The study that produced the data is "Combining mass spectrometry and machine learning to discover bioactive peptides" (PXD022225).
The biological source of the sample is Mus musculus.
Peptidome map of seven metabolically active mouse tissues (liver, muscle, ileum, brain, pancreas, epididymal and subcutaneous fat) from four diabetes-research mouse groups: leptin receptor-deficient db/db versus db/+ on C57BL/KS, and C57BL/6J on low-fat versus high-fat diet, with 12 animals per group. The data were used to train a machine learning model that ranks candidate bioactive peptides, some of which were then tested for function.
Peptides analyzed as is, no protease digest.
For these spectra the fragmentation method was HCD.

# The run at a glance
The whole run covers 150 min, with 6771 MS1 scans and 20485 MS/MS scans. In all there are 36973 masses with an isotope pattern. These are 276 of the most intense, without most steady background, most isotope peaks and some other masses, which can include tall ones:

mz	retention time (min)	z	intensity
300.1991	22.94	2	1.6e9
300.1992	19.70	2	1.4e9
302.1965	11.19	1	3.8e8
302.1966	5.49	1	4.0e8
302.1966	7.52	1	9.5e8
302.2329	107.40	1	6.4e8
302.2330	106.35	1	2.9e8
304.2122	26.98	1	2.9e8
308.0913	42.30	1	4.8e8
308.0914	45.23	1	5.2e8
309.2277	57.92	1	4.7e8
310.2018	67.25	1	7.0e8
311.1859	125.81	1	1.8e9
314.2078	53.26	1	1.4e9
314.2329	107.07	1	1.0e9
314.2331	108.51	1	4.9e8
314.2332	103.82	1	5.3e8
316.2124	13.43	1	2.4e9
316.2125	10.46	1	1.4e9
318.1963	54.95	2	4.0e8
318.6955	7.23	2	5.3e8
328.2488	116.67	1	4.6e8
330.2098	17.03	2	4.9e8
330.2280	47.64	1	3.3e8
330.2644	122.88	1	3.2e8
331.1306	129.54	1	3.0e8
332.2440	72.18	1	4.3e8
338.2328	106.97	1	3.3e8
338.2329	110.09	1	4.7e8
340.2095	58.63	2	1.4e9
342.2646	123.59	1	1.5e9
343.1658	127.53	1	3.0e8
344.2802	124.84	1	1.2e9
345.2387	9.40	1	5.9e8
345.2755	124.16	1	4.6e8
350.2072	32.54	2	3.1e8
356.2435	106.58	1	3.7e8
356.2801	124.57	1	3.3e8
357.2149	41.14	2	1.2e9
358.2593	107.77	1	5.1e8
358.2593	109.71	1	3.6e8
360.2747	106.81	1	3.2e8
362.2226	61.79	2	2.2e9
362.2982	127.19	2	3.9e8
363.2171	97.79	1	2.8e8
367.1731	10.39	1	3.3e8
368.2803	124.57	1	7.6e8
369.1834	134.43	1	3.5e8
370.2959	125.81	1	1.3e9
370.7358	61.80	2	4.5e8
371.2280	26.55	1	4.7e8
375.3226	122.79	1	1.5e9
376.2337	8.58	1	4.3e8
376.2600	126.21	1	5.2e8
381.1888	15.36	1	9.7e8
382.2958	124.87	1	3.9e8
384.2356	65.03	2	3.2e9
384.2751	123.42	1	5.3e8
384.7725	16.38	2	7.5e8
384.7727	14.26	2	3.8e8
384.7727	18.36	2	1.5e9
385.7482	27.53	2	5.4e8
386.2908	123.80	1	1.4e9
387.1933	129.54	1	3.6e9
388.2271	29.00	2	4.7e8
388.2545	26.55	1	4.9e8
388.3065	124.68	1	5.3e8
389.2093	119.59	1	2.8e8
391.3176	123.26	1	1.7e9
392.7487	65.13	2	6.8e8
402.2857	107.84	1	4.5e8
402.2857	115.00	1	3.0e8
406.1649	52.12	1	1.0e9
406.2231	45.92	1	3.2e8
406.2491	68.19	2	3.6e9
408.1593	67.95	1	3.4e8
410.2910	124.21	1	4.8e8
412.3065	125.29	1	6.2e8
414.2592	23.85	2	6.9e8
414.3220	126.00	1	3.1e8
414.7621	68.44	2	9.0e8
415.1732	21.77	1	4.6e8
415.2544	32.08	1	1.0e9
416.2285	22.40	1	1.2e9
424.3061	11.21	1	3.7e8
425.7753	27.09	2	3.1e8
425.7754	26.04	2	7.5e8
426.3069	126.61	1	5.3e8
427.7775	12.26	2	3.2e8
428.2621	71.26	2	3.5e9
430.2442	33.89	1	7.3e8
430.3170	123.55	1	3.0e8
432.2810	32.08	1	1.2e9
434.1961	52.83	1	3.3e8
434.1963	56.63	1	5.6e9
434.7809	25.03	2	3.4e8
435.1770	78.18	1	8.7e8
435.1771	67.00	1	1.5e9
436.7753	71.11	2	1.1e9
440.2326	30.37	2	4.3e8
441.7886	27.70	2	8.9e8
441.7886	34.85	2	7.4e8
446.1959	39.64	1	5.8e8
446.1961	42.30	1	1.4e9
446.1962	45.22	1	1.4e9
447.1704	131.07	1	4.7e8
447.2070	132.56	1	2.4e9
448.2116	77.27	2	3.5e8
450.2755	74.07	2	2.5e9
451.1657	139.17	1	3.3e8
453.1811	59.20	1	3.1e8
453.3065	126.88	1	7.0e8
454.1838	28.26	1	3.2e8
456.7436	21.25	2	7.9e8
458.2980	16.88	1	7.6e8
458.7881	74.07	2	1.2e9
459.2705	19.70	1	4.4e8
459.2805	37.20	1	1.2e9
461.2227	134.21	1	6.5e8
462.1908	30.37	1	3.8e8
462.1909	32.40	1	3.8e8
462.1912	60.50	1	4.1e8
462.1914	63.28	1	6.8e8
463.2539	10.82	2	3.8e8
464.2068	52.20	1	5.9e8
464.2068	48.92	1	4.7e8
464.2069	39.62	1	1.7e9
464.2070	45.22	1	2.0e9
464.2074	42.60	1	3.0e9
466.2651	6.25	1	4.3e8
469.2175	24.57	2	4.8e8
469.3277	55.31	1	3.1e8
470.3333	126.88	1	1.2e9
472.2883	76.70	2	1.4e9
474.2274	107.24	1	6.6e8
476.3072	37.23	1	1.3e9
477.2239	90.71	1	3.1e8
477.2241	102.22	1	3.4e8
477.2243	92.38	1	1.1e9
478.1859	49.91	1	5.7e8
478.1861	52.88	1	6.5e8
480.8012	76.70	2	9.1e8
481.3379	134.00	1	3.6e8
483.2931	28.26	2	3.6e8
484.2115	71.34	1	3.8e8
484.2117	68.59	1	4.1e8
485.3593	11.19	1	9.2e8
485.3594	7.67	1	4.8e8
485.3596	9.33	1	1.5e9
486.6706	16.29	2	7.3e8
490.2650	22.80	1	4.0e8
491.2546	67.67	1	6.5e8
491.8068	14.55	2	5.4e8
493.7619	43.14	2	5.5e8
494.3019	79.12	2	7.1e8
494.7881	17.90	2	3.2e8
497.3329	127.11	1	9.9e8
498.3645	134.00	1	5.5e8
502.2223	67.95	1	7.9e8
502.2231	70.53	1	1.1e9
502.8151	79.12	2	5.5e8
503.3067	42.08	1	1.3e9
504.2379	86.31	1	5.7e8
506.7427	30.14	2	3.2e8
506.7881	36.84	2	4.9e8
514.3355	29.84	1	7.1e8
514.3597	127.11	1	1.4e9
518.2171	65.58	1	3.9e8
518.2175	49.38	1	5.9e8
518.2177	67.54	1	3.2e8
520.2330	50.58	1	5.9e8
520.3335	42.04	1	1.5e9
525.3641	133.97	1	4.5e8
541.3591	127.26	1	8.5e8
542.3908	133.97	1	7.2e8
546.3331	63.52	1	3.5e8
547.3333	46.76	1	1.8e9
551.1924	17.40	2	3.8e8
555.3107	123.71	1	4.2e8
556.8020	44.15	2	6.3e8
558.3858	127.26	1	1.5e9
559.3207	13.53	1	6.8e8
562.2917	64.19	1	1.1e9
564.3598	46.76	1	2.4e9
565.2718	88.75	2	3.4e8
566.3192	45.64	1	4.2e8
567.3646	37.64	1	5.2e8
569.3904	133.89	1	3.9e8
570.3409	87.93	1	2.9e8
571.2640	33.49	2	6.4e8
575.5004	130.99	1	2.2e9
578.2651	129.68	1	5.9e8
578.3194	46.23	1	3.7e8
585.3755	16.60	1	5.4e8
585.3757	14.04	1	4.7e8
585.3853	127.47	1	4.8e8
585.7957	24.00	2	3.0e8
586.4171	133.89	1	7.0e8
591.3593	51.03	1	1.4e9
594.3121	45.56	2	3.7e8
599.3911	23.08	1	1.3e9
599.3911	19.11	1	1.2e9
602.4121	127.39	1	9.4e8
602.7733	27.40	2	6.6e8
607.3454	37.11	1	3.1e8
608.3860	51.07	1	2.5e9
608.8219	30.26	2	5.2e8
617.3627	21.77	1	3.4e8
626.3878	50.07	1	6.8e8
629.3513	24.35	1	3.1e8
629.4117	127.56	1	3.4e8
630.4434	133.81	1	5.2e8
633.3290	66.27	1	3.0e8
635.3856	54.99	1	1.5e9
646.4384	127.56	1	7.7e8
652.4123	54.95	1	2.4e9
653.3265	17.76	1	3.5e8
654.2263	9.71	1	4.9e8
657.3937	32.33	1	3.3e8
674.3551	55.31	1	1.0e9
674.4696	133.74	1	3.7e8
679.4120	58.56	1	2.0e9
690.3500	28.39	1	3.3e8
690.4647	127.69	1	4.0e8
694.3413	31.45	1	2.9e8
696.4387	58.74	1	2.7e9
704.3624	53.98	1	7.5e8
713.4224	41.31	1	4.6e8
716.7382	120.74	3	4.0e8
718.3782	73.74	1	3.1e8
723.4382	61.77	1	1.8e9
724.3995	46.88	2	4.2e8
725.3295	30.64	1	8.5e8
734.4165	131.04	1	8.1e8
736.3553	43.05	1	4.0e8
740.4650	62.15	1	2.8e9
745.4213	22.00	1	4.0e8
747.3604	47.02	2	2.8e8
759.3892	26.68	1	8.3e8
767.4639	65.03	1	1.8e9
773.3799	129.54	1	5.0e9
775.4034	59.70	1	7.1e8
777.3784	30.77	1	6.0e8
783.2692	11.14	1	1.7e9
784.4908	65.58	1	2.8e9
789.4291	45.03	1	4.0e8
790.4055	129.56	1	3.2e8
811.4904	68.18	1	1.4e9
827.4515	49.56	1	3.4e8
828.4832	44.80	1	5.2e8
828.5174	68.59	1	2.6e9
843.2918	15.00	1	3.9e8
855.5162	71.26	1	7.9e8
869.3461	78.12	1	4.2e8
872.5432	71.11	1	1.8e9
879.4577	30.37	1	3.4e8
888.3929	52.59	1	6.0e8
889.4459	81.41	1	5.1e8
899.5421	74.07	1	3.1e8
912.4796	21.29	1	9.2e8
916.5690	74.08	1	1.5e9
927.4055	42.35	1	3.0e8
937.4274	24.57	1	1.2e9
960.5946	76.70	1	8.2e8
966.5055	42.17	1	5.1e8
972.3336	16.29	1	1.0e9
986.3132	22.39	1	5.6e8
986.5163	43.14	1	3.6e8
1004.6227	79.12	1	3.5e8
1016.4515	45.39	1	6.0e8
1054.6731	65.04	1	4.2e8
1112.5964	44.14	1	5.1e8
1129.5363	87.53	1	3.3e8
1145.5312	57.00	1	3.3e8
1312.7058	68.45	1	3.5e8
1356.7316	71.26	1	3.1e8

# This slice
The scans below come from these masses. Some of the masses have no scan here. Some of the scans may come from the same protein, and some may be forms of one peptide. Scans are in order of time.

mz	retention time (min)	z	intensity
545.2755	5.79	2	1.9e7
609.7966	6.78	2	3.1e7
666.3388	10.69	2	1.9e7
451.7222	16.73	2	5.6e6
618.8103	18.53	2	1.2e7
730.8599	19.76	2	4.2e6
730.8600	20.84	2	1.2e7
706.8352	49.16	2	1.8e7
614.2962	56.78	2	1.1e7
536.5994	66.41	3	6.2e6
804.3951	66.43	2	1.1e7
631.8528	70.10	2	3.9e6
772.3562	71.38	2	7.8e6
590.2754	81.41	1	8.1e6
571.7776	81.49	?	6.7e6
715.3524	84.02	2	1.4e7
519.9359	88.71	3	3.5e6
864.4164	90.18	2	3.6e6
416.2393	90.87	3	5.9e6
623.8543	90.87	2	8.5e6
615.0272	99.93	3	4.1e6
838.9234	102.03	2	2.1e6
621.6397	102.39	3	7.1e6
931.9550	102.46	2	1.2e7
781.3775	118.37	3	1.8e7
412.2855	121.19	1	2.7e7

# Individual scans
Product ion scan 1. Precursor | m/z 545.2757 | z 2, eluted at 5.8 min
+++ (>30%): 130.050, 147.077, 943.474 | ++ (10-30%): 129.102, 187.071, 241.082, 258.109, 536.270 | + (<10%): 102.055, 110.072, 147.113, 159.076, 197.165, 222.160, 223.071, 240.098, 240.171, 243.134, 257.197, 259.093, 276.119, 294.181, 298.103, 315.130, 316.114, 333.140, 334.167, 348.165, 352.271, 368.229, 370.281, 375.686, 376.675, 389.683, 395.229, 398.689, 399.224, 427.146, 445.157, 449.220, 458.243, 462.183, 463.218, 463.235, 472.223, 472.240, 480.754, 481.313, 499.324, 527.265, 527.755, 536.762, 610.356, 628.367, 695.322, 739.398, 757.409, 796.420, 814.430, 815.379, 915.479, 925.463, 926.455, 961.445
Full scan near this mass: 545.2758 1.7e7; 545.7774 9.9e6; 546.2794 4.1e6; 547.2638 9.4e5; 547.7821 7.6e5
Identified fragments: 147.077: y1 +Q, 276.119: y2 +E, 333.140: y3 +G, 462.183: y4 +E, 961.445: y8, 257.197: b2 +KK, 370.281: b3 +L, 499.324: b4 +E, 628.367: b5 +E, 757.409: b6 +E, 814.430: b7 +G, 943.474: b8 +E, 472.240: b8++, 130.050: y1-NH3, 258.109: y2-H2O, 259.093: y2-NH3, 315.130: y3-H2O, 316.114: y3-NH3, 445.157: y4-NH3, 472.223: y8-H2O++, 240.171: b2-NH3, 352.271: b3-H2O, 481.313: b4-H2O, 610.356: b5-H2O, 739.398: b6-H2O, 796.420: b7-H2O, 925.463: b8-H2O, 926.455: b8-NH3, 463.235: b8-H2O++, 915.479: a8, 536.270: precursor-H2O++, 536.762: precursor-NH3++, 159.076: int EG-CO, 187.071: int EG, 243.134: int LE, 102.055: E immonium
Rank 1: KKLEEEGEQ (confident)
Protein: Sterol carrier protein 2 (Scp2, P32020)

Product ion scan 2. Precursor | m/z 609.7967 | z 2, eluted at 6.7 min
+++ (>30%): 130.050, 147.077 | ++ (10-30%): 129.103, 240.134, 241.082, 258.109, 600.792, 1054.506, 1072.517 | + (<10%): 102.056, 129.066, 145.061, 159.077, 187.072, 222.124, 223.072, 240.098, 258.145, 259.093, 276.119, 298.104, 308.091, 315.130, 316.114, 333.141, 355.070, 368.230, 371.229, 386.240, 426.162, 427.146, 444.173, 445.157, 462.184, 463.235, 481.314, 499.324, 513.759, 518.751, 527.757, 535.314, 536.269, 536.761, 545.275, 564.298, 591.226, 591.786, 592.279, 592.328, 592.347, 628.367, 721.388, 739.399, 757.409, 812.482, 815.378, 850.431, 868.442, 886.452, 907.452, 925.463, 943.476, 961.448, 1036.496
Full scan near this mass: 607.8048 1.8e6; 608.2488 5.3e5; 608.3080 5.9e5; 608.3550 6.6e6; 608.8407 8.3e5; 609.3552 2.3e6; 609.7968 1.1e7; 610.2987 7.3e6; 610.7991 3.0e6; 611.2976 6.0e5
Compared with scan 1, the neutral mass is about 129.04 Da heavier. Recurring here: scan 1's y1, y2, y3, y4 and y8. Shifted by that mass: scan 1's b2 to 386.240 (b3 here), b3 to 499.324 (b4 here), b4 to 628.367 (b5 here), b5 to 757.409 (b6 here), b6 to 886.452 (b7 here).
Identified fragments: 147.077: y1 +Q, 276.119: y2 +E, 333.141: y3 +G, 462.184: y4 +E, 591.226: y5 +E, 961.448: y8 +KLE, 545.275: y9++ +K, 258.145: b2 +EK, 386.240: b3 +K, 499.324: b4 +L, 628.367: b5 +E, 757.409: b6 +E, 886.452: b7 +E, 943.476: b8 +G, 1072.517: b9 +E, 536.761: b9++, 129.066: y1-H2O, 130.050: y1-NH3, 258.109: y2-H2O, 259.093: y2-NH3, 315.130: y3-H2O, 316.114: y3-NH3, 444.173: y4-H2O, 445.157: y4-NH3, 536.269: y9-H2O++, 240.134: b2-H2O, 368.230: b3-H2O, 481.314: b4-H2O, 739.399: b6-H2O, 868.442: b7-H2O, 925.463: b8-H2O, 463.235: b8-H2O++, 1054.506: b9-H2O, 527.757: b9-H2O++, 102.056: a1, 600.792: precursor-H2O++, 159.077: int EG-CO, 187.072: int EG, 371.229: int KLE
Rank 1: EKKLEEEGEQ (confident)
Protein: Sterol carrier protein 2 (Scp2, P32020)

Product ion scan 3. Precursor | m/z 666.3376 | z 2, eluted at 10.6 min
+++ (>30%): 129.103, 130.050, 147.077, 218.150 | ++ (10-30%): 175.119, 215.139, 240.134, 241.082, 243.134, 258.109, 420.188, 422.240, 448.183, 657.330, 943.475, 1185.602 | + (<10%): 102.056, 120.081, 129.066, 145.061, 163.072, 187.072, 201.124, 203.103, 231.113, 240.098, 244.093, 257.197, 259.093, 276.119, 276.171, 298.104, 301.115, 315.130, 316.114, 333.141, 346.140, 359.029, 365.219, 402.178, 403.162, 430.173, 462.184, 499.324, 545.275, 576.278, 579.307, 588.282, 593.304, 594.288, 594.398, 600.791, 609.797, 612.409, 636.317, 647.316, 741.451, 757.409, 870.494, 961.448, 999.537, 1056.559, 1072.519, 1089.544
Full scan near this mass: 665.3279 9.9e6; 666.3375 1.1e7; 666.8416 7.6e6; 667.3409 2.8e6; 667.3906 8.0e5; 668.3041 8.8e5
Relative to scan 2, the neutral mass is about 113.08 Da heavier. Recurring here: scan 2's y1, y2, y3, y4, y8 and y9++. Shifted by that mass: scan 2's b3 to 499.324 (b4 here), b4 to 612.409 (b5 here), b5 to 741.451 (b6 here), b6 to 870.494 (b7 here), b7 to 999.537 (b8 here).
Identified fragments: 147.077: y1 +Q, 276.119: y2 +E, 333.141: y3 +G, 462.184: y4 +E, 961.448: y8, 1089.544: y9 +K, 545.275: y9++, 609.797: y10++ +E, 243.134: b2 +IE, 499.324: b4 +KK, 612.409: b5 +L, 741.451: b6 +E, 870.494: b7 +E, 999.537: b8 +E, 1056.559: b9 +G, 1185.602: b10 +E, 593.304: b10++, 129.066: y1-H2O, 130.050: y1-NH3, 258.109: y2-H2O, 259.093: y2-NH3, 315.130: y3-H2O, 316.114: y3-NH3, 1072.519: y9-NH3, 600.791: y10-H2O++, 594.398: b5-H2O, 215.139: a2, 657.330: precursor-H2O++, 187.072: int EG, 257.197: int KK, 102.056: E immonium
Rank 1: IEKKLEEEGEQ (confident)
Protein: Sterol carrier protein 2 (Scp2, P32020)

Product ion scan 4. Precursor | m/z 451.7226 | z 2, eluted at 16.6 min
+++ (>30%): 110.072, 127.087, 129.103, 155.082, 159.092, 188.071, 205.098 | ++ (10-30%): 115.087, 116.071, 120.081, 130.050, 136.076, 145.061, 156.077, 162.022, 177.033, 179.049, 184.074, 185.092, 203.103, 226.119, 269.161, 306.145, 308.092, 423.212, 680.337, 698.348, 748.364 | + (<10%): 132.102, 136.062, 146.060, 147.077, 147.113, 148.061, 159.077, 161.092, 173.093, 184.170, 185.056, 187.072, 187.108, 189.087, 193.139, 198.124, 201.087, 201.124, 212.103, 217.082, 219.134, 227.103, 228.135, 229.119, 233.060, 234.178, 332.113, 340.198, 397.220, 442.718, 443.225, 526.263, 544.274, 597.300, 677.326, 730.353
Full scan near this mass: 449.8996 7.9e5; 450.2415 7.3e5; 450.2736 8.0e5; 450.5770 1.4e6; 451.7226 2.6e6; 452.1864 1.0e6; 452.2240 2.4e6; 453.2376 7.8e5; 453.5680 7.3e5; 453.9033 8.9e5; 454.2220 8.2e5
Identified fragments: 205.098: y1 +W, 306.145: y2 +T, 748.364: y7, 423.212: y8++ +P, 155.082: b2 +GP, 212.103: b3 +G, 397.220: b5 +GK, 526.263: b6 +E, 597.300: b7 +A, 698.348: b8 +T, 730.353: y7-H2O, 680.337: b8-H2O, 127.087: a2, 442.718: precursor-H2O++, 340.198: int PGGK, 159.092: W immonium
Rank 1: GPGGKEATW (confident)
Protein: Sterol carrier protein 2 (Scp2, P32020)

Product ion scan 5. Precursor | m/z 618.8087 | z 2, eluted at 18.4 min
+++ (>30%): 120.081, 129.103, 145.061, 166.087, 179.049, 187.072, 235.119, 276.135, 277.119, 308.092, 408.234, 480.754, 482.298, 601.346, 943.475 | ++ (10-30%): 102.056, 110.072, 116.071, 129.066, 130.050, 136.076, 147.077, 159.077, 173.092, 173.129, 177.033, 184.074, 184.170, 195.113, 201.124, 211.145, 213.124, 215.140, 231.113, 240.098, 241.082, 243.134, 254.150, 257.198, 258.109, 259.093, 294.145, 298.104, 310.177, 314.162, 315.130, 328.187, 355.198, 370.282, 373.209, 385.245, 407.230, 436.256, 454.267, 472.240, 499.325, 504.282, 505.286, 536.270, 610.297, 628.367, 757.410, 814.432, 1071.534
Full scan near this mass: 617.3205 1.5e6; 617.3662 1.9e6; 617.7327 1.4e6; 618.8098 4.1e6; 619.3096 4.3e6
Against scan 1, this peptide measures about 147.07 Da heavier. The peaks in common include scan 1's b2, b3, b4, b5, b6, b7, b8 and b8++. Moved by the same mass: scan 1's y1 to 294.145 (y2 here).
Identified fragments: 166.087: y1 +F, 294.145: y2 +Q, 257.198: b2 +KK, 370.282: b3 +L, 499.325: b4 +E, 628.367: b5 +E, 757.410: b6 +E, 814.432: b7 +G, 943.475: b8 +E, 472.240: b8++, 1071.534: b9 +Q, 536.270: b9++, 276.135: y2-H2O, 277.119: y2-NH3, 482.298: b4-NH3, 610.297: precursor-NH3++, 315.130: int GEQ, 102.056: E immonium, 120.081: F immonium
Rank 1: KKLEEEGEQF (confident)
Protein: Sterol carrier protein 2 (Scp2, P32020)

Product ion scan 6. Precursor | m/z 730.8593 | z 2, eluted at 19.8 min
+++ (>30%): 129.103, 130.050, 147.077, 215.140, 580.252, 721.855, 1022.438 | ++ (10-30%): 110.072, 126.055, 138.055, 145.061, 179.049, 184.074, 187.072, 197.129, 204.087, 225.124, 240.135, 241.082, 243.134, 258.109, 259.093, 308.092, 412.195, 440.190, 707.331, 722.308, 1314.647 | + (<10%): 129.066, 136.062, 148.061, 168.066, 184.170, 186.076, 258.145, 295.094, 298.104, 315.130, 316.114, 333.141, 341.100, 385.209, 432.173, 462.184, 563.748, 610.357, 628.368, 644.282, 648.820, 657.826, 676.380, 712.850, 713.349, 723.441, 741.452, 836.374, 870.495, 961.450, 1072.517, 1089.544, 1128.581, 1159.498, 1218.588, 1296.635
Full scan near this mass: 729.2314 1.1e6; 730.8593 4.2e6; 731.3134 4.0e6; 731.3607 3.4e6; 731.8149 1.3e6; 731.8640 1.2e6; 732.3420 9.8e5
Against scan 3, this peptide measures about 129.04 Da heavier. The peaks in common include that scan's y1, y3, y4, y8 and y9. Shifted by that mass: scan 3's b4 to 628.368 (b5 here), b5 to 741.452 (b6 here), b6 to 870.495 (b7 here), b8 to 1128.581 (b9 here), b10 to 1314.647 (b11 here).
Identified fragments: 147.077: y1 +Q, 333.141: y3 +GE, 462.184: y4 +E, 961.450: y8, 1089.544: y9 +K, 1218.588: y10 +E, 243.134: b2 +EI, 628.368: b5 +EKK, 741.452: b6 +L, 870.495: b7 +E, 1128.581: b9 +EE, 1314.647: b11 +GE, 657.826: b11++, 129.066: y1-H2O, 130.050: y1-NH3, 258.109: y2-H2O, 259.093: y2-NH3, 315.130: y3-H2O, 316.114: y3-NH3, 1072.517: y9-NH3, 225.124: b2-H2O, 610.357: b5-H2O, 723.441: b6-H2O, 1296.635: b11-H2O, 648.820: b11-H2O++, 215.140: a2, 721.855: precursor-H2O++, 187.072: int EG, 240.135: int EK-H2O, 258.145: int EK
Rank 1: EIEKKLEEEGEQ (confident)
Protein: Sterol carrier protein 2 (Scp2, P32020)

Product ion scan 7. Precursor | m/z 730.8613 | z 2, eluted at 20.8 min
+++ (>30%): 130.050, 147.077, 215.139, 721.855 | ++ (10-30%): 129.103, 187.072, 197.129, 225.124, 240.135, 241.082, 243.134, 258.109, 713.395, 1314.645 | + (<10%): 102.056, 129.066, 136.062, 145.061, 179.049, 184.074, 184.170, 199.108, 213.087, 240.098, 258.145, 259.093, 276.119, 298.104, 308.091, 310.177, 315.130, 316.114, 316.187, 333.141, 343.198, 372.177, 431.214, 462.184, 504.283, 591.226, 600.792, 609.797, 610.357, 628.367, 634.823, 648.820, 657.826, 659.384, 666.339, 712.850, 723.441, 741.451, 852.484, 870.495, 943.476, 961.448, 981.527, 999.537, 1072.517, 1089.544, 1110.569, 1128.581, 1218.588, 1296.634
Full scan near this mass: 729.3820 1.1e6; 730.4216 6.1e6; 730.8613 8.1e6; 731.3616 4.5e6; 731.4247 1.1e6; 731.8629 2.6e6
The same precursor as scan 6. Recurring here: scan 6's b11, b11++, y1, y3, y4, y8, y9 and y10.
Identified fragments: 147.077: y1 +Q, 276.119: y2 +E, 333.141: y3 +G, 462.184: y4 +E, 591.226: y5 +E, 961.448: y8 +KLE, 1089.544: y9 +K, 1218.588: y10 +E, 609.797: y10++, 666.339: y11++ +I, 243.134: b2 +EI, 372.177: b3 +E, 628.367: b5 +KK, 741.451: b6 +L, 870.495: b7 +E, 999.537: b8 +E, 1128.581: b9 +E, 1314.645: b11 +GE, 657.826: b11++, 129.066: y1-H2O, 130.050: y1-NH3, 258.109: y2-H2O, 259.093: y2-NH3, 315.130: y3-H2O, 316.114: y3-NH3, 1072.517: y9-NH3, 600.792: y10-H2O++, 225.124: b2-H2O, 610.357: b5-H2O, 723.441: b6-H2O, 852.484: b7-H2O, 981.527: b8-H2O, 1110.569: b9-H2O, 1296.634: b11-H2O, 648.820: b11-H2O++, 102.056: a1, 215.139: a2, 721.855: precursor-H2O++, 187.072: int EG, 240.135: int EK-H2O, 258.145: int EK
Rank 1: EIEKKLEEEGEQ (confident)
Protein: Sterol carrier protein 2 (Scp2, P32020)

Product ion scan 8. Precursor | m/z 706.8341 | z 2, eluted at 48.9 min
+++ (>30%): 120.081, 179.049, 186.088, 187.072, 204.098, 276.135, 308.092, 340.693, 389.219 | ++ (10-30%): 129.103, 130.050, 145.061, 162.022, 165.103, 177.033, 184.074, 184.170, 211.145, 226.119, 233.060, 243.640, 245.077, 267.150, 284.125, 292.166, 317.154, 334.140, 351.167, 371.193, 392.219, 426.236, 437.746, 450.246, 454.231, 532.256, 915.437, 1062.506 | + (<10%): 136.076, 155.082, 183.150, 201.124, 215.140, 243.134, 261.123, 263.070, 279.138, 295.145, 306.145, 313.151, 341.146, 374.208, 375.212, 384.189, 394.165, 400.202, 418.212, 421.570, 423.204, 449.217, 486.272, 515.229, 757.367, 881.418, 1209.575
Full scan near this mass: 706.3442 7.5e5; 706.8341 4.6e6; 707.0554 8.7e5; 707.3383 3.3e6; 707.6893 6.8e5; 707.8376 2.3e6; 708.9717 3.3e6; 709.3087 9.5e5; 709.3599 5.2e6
Identified fragments: 204.098: y2 +QG, 351.167: y3 +F, 881.418: y8, 418.212: b4, 532.256: b5 +N, 757.367: b7 +PQ, 915.437: b9 +SA, 1062.506: b10 +F, 1209.575: b11 +F, 186.088: y2-H2O, 187.072: y2-NH3, 334.140: y3-NH3, 400.202: b4-H2O, 515.229: b5-NH3, 449.217: b9-H2O++, 306.145: int SAF, 313.151: int PQS, 384.189: int PQSA, 423.204: int FFQ, 120.081: F immonium
Rank 1: TGKMNPQSAFFQG (confident)
Protein: Sterol carrier protein 2 (Scp2, P32020)

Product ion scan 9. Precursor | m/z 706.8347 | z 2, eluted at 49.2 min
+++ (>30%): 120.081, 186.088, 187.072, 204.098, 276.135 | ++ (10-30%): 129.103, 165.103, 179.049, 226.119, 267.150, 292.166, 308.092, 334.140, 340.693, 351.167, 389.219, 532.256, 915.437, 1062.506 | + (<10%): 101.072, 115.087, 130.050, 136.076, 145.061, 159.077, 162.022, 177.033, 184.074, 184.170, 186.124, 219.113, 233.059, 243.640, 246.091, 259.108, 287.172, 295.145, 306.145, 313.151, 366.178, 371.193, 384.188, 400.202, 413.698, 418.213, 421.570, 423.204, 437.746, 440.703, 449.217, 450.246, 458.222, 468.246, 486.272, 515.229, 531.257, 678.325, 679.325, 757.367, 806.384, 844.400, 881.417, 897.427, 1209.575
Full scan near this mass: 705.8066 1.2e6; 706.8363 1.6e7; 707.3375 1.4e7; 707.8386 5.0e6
Same precursor as scan 8 and at about the same time. Recurring here: scan 8's b5, b7, b9, b10, b11, y2, y3 and y8.
Identified fragments: 204.098: y2 +QG, 351.167: y3 +F, 881.417: y8, 159.077: b2 +TG, 287.172: b3 +K, 418.213: b4 +M, 532.256: b5 +N, 757.367: b7 +PQ, 844.400: b8 +S, 915.437: b9 +A, 458.222: b9++, 1062.506: b10 +F, 1209.575: b11 +F, 186.088: y2-H2O, 187.072: y2-NH3, 334.140: y3-NH3, 400.202: b4-H2O, 515.229: b5-NH3, 413.698: b8-H2O++, 897.427: b9-H2O, 449.217: b9-H2O++, 186.124: int GK, 219.113: int AF, 226.119: int PQ, 246.091: int MN, 267.150: int FF-CO, 276.135: int FQ, 295.145: int FF, 306.145: int SAF, 313.151: int PQS, 384.188: int PQSA, 423.204: int FFQ, 531.257: int PQSAF, 678.325: int PQSAFF, 101.072: Q immonium, 120.081: F immonium
Rank 1: TGKMNPQSAFFQG (confident)
Protein: Sterol carrier protein 2 (Scp2, P32020)

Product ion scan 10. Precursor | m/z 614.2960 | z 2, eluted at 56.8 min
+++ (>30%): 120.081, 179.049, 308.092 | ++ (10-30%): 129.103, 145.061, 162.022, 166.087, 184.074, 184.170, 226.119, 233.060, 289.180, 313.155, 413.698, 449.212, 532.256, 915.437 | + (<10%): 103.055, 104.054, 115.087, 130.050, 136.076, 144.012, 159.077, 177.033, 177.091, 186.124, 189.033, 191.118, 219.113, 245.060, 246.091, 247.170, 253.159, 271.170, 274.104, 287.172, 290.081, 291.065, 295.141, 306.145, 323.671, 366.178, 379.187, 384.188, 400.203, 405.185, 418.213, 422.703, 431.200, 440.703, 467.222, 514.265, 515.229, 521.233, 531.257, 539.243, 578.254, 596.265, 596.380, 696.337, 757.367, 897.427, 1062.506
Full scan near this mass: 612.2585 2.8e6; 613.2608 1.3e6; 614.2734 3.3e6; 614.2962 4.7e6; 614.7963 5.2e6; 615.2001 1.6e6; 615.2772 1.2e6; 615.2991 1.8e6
Compared with scan 8, the neutral mass is about 185.08 Da lighter. The peaks in common include that scan's b4, b5, b7, b9 and b10. Shifted by that mass: scan 8's y3 to 166.087 (y1 here), y8 to 696.337 (y6 here).
Identified fragments: 166.087: y1 +F, 313.155: y2 +F, 384.188: y3 +A, 696.337: y6 +PQS, 159.077: b2 +TG, 287.172: b3 +K, 418.213: b4 +M, 532.256: b5 +N, 757.367: b7 +PQ, 379.187: b7++, 422.703: b8++ +S, 915.437: b9 +A, 1062.506: b10 +F, 400.203: b4-H2O, 515.229: b5-NH3, 413.698: b8-H2O++, 897.427: b9-H2O, 306.145: int SAF, 531.257: int PQSAF, 104.054: M immonium, 120.081: F immonium
Rank 1: TGKMNPQSAFF (confident)
Protein: Sterol carrier protein 2 (Scp2, P32020)

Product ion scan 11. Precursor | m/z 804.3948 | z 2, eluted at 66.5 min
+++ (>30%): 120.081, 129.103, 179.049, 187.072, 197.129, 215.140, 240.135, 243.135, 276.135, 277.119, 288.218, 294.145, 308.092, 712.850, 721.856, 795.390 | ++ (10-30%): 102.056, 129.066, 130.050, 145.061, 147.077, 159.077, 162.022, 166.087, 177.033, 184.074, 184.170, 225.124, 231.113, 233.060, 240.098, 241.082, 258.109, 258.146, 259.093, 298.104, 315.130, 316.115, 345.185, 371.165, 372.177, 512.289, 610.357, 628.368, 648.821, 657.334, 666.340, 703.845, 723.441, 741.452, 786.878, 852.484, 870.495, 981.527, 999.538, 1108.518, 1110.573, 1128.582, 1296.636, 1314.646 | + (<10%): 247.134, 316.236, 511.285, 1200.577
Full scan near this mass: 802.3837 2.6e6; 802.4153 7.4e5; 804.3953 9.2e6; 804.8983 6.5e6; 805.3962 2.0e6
Against scan 7, this peptide measures about 147.07 Da heavier. Shared peaks include that scan's b2, b3, b5, b6, b7, b8, b9 and b11. Moved by the same mass: that scan's y1 to 294.145 (y2 here), y8 to 1108.518 (y9 here).
Identified fragments: 166.087: y1 +F, 294.145: y2 +Q, 1108.518: y9, 243.135: b2 +EI, 372.177: b3 +E, 628.368: b5 +KK, 741.452: b6 +L, 870.495: b7 +E, 999.538: b8 +E, 1128.582: b9 +E, 1314.646: b11 +GE, 721.856: b12++ +Q, 276.135: y2-H2O, 277.119: y2-NH3, 225.124: b2-H2O, 610.357: b5-H2O, 723.441: b6-H2O, 852.484: b7-H2O, 981.527: b8-H2O, 1110.573: b9-H2O, 1296.636: b11-H2O, 648.821: b11-H2O++, 712.850: b12-H2O++, 102.056: a1, 215.140: a2, 795.390: precursor-H2O++, 159.077: int EG-CO, 187.072: int EG, 240.098: int EQ-H2O, 240.135: int EK-H2O, 241.082: int EE-H2O, 258.109: int EQ, 258.146: int EK, 259.093: int EE, 298.104: int EEG-H2O, 315.130: int GEQ, 316.115: int EEG, 120.081: F immonium
Rank 1: EIEKKLEEEGEQF (confident)
Protein: Sterol carrier protein 2 (Scp2, P32020)

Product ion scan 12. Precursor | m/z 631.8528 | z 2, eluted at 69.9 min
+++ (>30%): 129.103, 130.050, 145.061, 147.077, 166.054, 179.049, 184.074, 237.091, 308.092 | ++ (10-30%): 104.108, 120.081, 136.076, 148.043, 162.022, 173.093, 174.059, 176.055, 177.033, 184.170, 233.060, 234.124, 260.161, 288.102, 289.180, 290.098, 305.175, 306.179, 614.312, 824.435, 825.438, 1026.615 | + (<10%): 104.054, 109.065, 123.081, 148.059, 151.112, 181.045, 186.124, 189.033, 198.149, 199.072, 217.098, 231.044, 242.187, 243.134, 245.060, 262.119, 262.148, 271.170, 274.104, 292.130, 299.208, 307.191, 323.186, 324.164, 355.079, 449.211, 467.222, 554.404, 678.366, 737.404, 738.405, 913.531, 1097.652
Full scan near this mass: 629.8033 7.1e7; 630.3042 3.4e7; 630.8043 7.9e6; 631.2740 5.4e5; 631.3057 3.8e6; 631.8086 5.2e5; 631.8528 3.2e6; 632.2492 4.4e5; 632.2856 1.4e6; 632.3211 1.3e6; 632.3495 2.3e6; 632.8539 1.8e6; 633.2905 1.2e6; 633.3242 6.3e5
Identified fragments: 166.054: y1 +M[+15.9949], 237.091: y2 +A, 242.187: b2 +KL, 554.404: b5 +KIA, 913.531: b9, 1026.615: b10 +L, 1097.652: b11 +A, 148.043: y1-H2O, 173.093: y2-CH4SO, 104.054: M immonium
Rank 1: KLKIAGNMGLAM[+15.9949] (probable)
Protein: Sterol carrier protein 2 (Scp2, P32020)

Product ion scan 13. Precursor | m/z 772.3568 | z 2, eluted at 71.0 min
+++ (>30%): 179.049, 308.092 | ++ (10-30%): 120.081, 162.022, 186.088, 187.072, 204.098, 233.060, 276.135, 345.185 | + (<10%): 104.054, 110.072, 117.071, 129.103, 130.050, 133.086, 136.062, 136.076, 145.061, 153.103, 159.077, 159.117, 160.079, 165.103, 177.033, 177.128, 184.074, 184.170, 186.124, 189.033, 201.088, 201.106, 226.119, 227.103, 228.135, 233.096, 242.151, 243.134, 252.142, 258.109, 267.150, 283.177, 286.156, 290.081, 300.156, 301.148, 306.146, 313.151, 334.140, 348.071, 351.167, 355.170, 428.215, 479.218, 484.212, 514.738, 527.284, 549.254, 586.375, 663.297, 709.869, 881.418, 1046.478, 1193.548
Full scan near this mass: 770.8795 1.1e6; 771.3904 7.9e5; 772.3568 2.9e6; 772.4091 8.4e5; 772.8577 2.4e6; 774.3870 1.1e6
Against scan 9, the neutral mass is about 131.04 Da heavier. Shared peaks include that scan's y2, y3 and y8. Shifted by that mass: that scan's b4 to 549.254 (b5 here), b5 to 663.297 (b6 here), b9 to 1046.478 (b10 here), b10 to 1193.548 (b11 here).
Identified fragments: 204.098: y2 +QG, 351.167: y3 +F, 881.418: y8, 233.096: b2 +MT, 549.254: b5 +GKM, 663.297: b6 +N, 1046.478: b10, 1193.548: b11 +F, 186.088: y2-H2O, 187.072: y2-NH3, 334.140: y3-NH3, 479.218: b9-H2O++, 514.738: b10-H2O++, 104.054: M immonium, 120.081: F immonium
Rank 1: MTGKMNPQSAFFQG (probable)
Protein: Sterol carrier protein 2 (Scp2, P32020)

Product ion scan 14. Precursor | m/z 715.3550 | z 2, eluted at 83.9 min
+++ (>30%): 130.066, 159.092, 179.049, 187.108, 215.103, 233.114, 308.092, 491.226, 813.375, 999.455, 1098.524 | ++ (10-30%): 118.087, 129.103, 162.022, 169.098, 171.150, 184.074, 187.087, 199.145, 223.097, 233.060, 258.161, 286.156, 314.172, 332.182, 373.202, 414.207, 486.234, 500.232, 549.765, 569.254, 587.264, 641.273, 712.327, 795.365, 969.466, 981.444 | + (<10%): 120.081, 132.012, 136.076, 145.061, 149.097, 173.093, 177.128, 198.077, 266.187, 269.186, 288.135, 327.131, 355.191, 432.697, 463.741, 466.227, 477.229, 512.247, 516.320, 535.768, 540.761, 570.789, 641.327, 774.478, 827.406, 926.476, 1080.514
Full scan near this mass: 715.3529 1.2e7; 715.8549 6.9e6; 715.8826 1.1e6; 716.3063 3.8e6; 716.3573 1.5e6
Identified fragments: 118.087: y1 +V, 233.114: y2 +D, 332.182: y3 +V, 327.131: b4, 512.247: b6 +GK, 712.327: b8 +EA, 813.375: b9 +T, 999.455: b10 +W, 500.232: b10++, 1098.524: b11 +V, 549.765: b11++, 215.103: y2-H2O, 314.172: y3-H2O, 795.365: b9-H2O, 981.444: b10-H2O, 491.226: b10-H2O++, 1080.514: b11-H2O, 540.761: b11-H2O++, 145.061: a2, 171.150: int VV-CO, 173.093: int AT, 199.145: int VV, 258.161: int WV-CO, 286.156: int WV, 288.135: int TW, 159.092: W immonium
Rank 1: DGPGGKEATWVVDV (confident)
Protein: Sterol carrier protein 2 (Scp2, P32020)

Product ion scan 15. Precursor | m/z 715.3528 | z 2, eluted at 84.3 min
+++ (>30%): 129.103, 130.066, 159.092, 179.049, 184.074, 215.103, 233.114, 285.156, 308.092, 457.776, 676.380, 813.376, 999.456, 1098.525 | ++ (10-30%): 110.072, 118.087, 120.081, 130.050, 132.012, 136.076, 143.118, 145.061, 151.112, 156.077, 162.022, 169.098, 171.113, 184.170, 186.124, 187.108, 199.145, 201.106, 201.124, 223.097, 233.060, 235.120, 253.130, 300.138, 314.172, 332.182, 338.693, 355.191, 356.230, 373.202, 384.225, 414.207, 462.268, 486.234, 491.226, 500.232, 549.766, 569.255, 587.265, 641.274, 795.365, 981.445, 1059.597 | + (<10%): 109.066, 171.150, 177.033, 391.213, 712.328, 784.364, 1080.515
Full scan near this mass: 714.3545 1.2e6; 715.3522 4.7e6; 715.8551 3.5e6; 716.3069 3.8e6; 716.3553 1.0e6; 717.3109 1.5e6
Same precursor as scan 14 and at about the same time. Shared peaks include scan 14's b9, b10, b10++, b11, b11++, y1, y2 and y3.
Identified fragments: 118.087: y1 +V, 233.114: y2 +D, 332.182: y3 +V, 712.328: b8, 813.376: b9 +T, 999.456: b10 +W, 500.232: b10++, 1098.525: b11 +V, 549.766: b11++, 215.103: y2-H2O, 314.172: y3-H2O, 795.365: b9-H2O, 981.445: b10-H2O, 491.226: b10-H2O++, 1080.515: b11-H2O, 145.061: a2, 159.092: W immonium
Rank 1: DGPGGKEATWVVDV (probable)
Protein: Sterol carrier protein 2 (Scp2, P32020)

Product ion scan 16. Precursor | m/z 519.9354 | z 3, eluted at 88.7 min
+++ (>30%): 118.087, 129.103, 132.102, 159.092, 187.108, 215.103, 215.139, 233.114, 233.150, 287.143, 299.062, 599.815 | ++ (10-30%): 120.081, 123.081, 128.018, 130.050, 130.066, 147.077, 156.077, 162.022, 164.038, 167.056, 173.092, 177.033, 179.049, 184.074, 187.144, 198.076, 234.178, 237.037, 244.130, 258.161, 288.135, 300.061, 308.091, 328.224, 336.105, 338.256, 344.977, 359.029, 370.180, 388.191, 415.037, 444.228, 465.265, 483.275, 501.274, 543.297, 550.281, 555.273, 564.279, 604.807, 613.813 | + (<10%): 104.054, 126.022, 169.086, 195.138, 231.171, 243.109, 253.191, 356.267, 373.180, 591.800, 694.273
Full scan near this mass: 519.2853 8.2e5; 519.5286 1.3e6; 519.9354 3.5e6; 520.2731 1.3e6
Against scan 14, this peptide measures about 128.09 Da heavier. Shared peaks include that scan's y1 and y2. Shifted by that mass, divided by the ion's charge: scan 14's b10++ to 564.279 (b11++ here), b11++ to 613.813 (b12++ here).
Identified fragments: 118.087: y1 +V, 233.114: y2 +D, 244.130: b2 +KD, 564.279: b11++, 613.813: b12++ +V, 215.103: y2-H2O, 555.273: b11-H2O++, 604.807: b12-H2O++, 159.092: W immonium
Rank 1: KDGPGGKEATWVVDV (probable)
Protein: Sterol carrier protein 2 (Scp2, P32020)

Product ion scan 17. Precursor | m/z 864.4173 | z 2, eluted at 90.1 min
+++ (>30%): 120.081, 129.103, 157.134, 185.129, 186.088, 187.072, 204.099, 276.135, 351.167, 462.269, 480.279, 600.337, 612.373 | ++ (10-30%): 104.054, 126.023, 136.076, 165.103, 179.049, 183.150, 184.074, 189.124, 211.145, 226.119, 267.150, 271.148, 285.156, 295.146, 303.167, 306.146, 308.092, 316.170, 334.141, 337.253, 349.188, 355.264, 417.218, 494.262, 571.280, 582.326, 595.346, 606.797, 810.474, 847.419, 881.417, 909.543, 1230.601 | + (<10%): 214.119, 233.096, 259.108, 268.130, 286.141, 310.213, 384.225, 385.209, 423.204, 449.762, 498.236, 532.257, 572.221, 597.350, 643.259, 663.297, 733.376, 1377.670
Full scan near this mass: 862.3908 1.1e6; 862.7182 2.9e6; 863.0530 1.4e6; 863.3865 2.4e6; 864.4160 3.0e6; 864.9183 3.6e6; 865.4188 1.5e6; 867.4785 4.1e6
Compared with scan 13, the neutral mass is about 184.12 Da heavier. Shared peaks include scan 13's y2, y3 and y8. Moved by the same mass: that scan's b2 to 417.218 (b4 here), b5 to 733.376 (b7 here), b6 to 847.419 (b8 here), b10 to 1230.601 (b12 here), b11 to 1377.670 (b13 here).
Identified fragments: 204.099: y2 +QG, 351.167: y3 +F, 498.236: y4 +F, 881.417: y8, 185.129: b2 +AL, 316.170: b3 +M, 417.218: b4 +T, 733.376: b7 +GKM, 847.419: b8 +N, 1230.601: b12, 1377.670: b13 +F, 186.088: y2-H2O, 187.072: y2-NH3, 334.141: y3-NH3, 571.280: b11-H2O++, 606.797: b12-H2O++, 157.134: a2, 306.146: int SAF, 423.204: int FFQ, 104.054: M immonium, 120.081: F immonium
Rank 1: ALMTGKMNPQSAFFQG (confident)
Protein: Sterol carrier protein 2 (Scp2, P32020)

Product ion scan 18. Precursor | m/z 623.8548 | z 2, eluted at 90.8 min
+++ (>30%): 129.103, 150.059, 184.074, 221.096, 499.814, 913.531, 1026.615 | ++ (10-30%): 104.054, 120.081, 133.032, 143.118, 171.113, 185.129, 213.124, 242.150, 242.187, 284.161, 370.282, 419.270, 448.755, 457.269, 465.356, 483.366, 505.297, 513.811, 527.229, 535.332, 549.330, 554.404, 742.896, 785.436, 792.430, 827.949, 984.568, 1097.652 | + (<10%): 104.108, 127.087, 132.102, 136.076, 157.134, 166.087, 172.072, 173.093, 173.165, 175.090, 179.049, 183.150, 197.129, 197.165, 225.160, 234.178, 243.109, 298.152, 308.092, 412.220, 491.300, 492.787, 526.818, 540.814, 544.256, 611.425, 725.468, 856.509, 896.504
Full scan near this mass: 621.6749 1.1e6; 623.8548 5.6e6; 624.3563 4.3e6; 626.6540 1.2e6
Against scan 12, the neutral mass is about 16.00 Da lighter. The peaks in common include that scan's b2, b5, b9, b10 and b11. Shifted by that mass: that scan's y1 to 150.059, y2 to 221.096.
Identified fragments: 150.059: y1 +M, 221.096: y2 +A, 242.187: b2 +KL, 370.282: b3 +K, 483.366: b4 +I, 554.404: b5 +A, 611.425: b6 +G, 725.468: b7 +N, 856.509: b8 +M, 913.531: b9 +G, 457.269: b9++, 1026.615: b10 +L, 513.811: b10++, 1097.652: b11 +A, 549.330: b11++, 225.160: b2-NH3, 465.356: b4-H2O, 896.504: b9-NH3, 448.755: b9-NH3++, 505.297: b10-NH3++, 540.814: b11-NH3++, 143.118: int GL-CO, 157.134: int IA-CO, 171.113: int GL, 172.072: int GN, 185.129: int IA, 242.150: int IAG, 243.109: int AGN, 104.054: M immonium
Rank 1: KLKIAGNMGLAM (confident)
Protein: Sterol carrier protein 2 (Scp2, P32020)

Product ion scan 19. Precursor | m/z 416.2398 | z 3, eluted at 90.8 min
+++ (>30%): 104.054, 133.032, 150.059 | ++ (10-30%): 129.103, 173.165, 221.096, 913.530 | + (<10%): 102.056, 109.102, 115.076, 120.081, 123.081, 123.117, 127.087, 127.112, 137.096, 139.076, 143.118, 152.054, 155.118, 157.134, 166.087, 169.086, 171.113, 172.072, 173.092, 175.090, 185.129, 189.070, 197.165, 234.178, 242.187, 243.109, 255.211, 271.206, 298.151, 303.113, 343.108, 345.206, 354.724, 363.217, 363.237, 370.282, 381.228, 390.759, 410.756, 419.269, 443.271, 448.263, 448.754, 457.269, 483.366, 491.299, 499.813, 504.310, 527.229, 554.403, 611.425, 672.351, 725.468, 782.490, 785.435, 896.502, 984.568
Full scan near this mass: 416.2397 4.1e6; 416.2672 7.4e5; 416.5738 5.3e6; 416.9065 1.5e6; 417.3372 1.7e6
The same neutral mass as scan 18, in a different charge state and at about the same time. The peaks in common include scan 18's b4, b5, b6, b7, b9, b9++, y1 and y2.
Identified fragments: 150.059: y1 +M, 221.096: y2 +A, 242.187: b2 +KL, 370.282: b3 +K, 483.366: b4 +I, 554.403: b5 +A, 611.425: b6 +G, 725.468: b7 +N, 363.237: b7++, 913.530: b9 +MG, 457.269: b9++, 354.724: b7-NH3++, 896.502: b9-NH3, 448.263: b9-H2O++, 448.754: b9-NH3++, 143.118: int GL-CO, 157.134: int IA-CO, 171.113: int GL, 172.072: int GN, 185.129: int IA, 189.070: int MG, 243.109: int AGN, 303.113: int GNM, 104.054: M immonium
Rank 1: KLKIAGNMGLAM (confident)
Protein: Sterol carrier protein 2 (Scp2, P32020)

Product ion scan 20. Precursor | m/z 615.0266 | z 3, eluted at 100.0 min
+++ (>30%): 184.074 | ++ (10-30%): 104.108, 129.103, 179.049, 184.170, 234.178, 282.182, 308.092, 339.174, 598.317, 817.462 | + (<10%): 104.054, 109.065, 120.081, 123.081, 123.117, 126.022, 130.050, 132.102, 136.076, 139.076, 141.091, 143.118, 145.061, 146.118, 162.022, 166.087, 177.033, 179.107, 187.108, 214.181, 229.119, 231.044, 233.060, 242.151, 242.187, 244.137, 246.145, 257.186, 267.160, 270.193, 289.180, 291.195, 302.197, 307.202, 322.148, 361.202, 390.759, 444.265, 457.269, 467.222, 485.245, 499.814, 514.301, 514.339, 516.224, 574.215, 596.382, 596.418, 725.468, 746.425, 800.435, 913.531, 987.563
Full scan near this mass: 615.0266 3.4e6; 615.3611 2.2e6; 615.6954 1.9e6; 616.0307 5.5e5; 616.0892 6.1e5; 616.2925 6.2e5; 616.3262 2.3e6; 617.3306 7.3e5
Against scan 19, this peptide measures about 596.36 Da heavier. The peaks in common include scan 19's b2, b7, b9 and b9++. Shifted by that mass: that scan's y1 to 746.425 (y6 here), y2 to 817.462 (y7 here).
Identified fragments: 132.102: y1 +L, 246.145: y2 +N, 746.425: y6, 817.462: y7 +A, 987.563: y9 +GL, 242.187: b2 +KL, 725.468: b7, 913.531: b9 +MG, 457.269: b9++, 229.119: y2-NH3, 800.435: y7-NH3, 104.054: M immonium
Rank 1: KLKIAGNMGLAMKLQNL (probable)
Protein: Sterol carrier protein 2 (Scp2, P32020)

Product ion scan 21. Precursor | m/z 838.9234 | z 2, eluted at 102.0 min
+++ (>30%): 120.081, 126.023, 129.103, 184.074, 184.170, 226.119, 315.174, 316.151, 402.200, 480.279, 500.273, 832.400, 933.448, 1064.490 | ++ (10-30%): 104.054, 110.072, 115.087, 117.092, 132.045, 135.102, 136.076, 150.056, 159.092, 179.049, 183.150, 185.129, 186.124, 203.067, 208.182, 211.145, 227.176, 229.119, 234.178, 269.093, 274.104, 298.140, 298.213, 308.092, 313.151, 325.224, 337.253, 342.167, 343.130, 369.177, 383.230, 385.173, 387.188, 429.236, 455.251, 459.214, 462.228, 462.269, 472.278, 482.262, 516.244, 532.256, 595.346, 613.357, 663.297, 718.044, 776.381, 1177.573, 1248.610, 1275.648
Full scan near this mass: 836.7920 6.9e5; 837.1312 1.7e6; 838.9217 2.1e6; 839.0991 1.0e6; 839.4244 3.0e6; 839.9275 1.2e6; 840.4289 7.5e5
Identified fragments: 402.200: y4, 516.244: y5 +N, 832.400: y8 +GKM, 933.448: y9 +T, 1064.490: y10 +M, 1177.573: y11 +L, 1248.610: y12 +A, 203.067: b2 +SD, 316.151: b3 +L, 429.236: b4 +L, 500.273: b5 +A, 613.357: b6 +L, 1275.648: b12, 385.173: y4-NH3, 298.140: b3-H2O, 482.262: b5-H2O, 595.346: b6-H2O, 472.278: a5, 298.213: int LLA, 313.151: int PQS, 104.054: M immonium
Rank 1: SDLLALMTGKMNPQSA (confident)
Protein: Sterol carrier protein 2 (Scp2, P32020)

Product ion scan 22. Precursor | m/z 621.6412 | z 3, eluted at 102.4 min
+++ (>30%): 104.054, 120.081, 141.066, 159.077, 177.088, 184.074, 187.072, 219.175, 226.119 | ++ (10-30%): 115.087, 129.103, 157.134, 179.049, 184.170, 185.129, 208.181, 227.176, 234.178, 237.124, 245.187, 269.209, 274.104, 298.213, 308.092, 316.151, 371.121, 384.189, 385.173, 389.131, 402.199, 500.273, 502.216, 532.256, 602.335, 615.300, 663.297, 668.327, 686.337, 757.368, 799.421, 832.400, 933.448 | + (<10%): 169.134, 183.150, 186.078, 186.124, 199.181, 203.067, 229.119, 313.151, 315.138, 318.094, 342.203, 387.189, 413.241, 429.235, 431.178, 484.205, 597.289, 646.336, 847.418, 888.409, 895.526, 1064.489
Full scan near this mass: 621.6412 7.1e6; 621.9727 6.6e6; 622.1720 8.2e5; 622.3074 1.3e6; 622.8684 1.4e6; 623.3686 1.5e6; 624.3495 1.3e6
Relative to scan 21, the neutral mass is about 186.07 Da heavier. Recurring here: scan 21's y4, y8, y9 and y10. Shifted by that mass: scan 21's b2 to 389.131 (b4 here), b3 to 502.216 (b5 here), b4 to 615.300 (b6 here), b5 to 686.337 (b7 here), b6 to 799.421 (b8 here).
Identified fragments: 177.088: y2 +SA, 402.199: y4 +PQ, 832.400: y8, 933.448: y9 +T, 1064.489: y10 +M, 187.072: b2 +AD, 274.104: b3 +S, 389.131: b4 +D, 502.216: b5 +L, 615.300: b6 +L, 686.337: b7 +A, 799.421: b8 +L, 384.189: y4-H2O, 385.173: y4-NH3, 757.368: y7-H2O, 371.121: b4-H2O, 484.205: b5-H2O, 597.289: b6-H2O, 668.327: b7-H2O, 159.077: a2, 298.213: int LLA, 313.151: int PQS, 316.151: int SDL, 318.094: int DSD, 342.203: int DLL, 413.241: int DLLA, 429.235: int SDLL, 431.178: int DSDL, 104.054: M immonium
Rank 1: ADSDLLALMTGKMNPQSA (confident)
Protein: Sterol carrier protein 2 (Scp2, P32020)

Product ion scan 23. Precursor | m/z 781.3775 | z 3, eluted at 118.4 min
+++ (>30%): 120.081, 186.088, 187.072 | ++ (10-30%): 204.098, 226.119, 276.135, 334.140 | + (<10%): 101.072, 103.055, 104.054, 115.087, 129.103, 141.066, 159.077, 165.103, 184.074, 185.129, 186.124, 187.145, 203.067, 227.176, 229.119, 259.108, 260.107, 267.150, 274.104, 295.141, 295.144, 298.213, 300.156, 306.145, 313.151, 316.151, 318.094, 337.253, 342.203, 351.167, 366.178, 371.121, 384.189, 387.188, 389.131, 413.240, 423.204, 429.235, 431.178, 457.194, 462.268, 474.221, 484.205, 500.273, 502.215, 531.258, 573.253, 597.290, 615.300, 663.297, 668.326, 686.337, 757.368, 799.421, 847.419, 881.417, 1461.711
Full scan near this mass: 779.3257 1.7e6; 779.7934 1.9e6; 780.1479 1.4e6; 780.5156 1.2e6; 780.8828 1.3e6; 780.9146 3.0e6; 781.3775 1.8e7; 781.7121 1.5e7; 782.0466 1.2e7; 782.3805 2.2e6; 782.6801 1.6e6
Against scan 22, the neutral mass is about 479.21 Da heavier. Shared peaks include that scan's b2, b3, b4, b5, b6, b7 and b8. Shifted by that mass: that scan's y4 to 881.417 (y8 here).
Identified fragments: 204.098: y2 +QG, 351.167: y3 +F, 881.417: y8, 187.072: b2 +AD, 274.104: b3 +S, 389.131: b4 +D, 502.215: b5 +L, 615.300: b6 +L, 686.337: b7 +A, 799.421: b8 +L, 1461.711: b14, 186.088: y2-H2O, 334.140: y3-NH3, 371.121: b4-H2O, 484.205: b5-H2O, 597.290: b6-H2O, 668.326: b7-H2O, 159.077: a2, 474.221: a5, 185.129: int LA, 186.124: int GK, 203.067: int DS, 226.119: int PQ, 227.176: int LL, 229.119: int DL, 267.150: int FF-CO, 276.135: int FQ, 295.141: int PQS-H2O, 295.144: int FF, 298.213: int LLA, 306.145: int SAF, 313.151: int PQS, 316.151: int SDL, 318.094: int DSD, 342.203: int DLL, 384.189: int PQSA, 413.240: int DLLA, 423.204: int FFQ, 429.235: int SDLL, 431.178: int DSDL, 531.258: int PQSAF, 101.072: Q immonium, 104.054: M immonium, 120.081: F immonium
Rank 1: ADSDLLALMTGKMNPQSAFFQG (probable)
Protein: Sterol carrier protein 2 (Scp2, P32020)

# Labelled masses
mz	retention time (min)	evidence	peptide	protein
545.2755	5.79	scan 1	KKLEEEGEQ	Scp2
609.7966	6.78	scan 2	EKKLEEEGEQ	Scp2
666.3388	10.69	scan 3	IEKKLEEEGEQ	Scp2
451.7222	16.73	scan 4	GPGGKEATW	Scp2
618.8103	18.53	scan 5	KKLEEEGEQF	Scp2
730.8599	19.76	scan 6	EIEKKLEEEGEQ	Scp2
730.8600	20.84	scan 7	EIEKKLEEEGEQ	Scp2
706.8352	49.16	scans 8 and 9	TGKMNPQSAFFQG	Scp2
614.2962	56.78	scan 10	TGKMNPQSAFF	Scp2
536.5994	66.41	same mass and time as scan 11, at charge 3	EIEKKLEEEGEQF	Scp2
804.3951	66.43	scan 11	EIEKKLEEEGEQF	Scp2
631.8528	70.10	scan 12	KLKIAGNMGLAM[+15.9949]	Scp2
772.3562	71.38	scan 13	MTGKMNPQSAFFQG	Scp2
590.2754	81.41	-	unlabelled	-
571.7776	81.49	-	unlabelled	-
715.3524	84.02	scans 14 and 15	DGPGGKEATWVVDV	Scp2
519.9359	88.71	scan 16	KDGPGGKEATWVVDV	Scp2
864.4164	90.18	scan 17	ALMTGKMNPQSAFFQG	Scp2
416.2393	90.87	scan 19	KLKIAGNMGLAM	Scp2
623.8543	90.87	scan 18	KLKIAGNMGLAM	Scp2
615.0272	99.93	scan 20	KLKIAGNMGLAMKLQNL	Scp2
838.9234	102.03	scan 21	SDLLALMTGKMNPQSA	Scp2
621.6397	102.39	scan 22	ADSDLLALMTGKMNPQSA	Scp2
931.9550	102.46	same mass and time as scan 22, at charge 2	ADSDLLALMTGKMNPQSA	Scp2
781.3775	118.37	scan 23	ADSDLLALMTGKMNPQSAFFQG	Scp2
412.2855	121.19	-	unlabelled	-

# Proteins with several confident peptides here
- Scans 1, 2, 3, 4, 5, 6, 7, 8, 9, 10, 11, 12, 13, 14, 15, 16, 17, 18, 19, 20, 21, 22 and 23: 18 peptides of Sterol carrier protein 2 (Scp2, P32020). These scans cover residues 439-451, 464-478 and 500-538 of its 547 residues.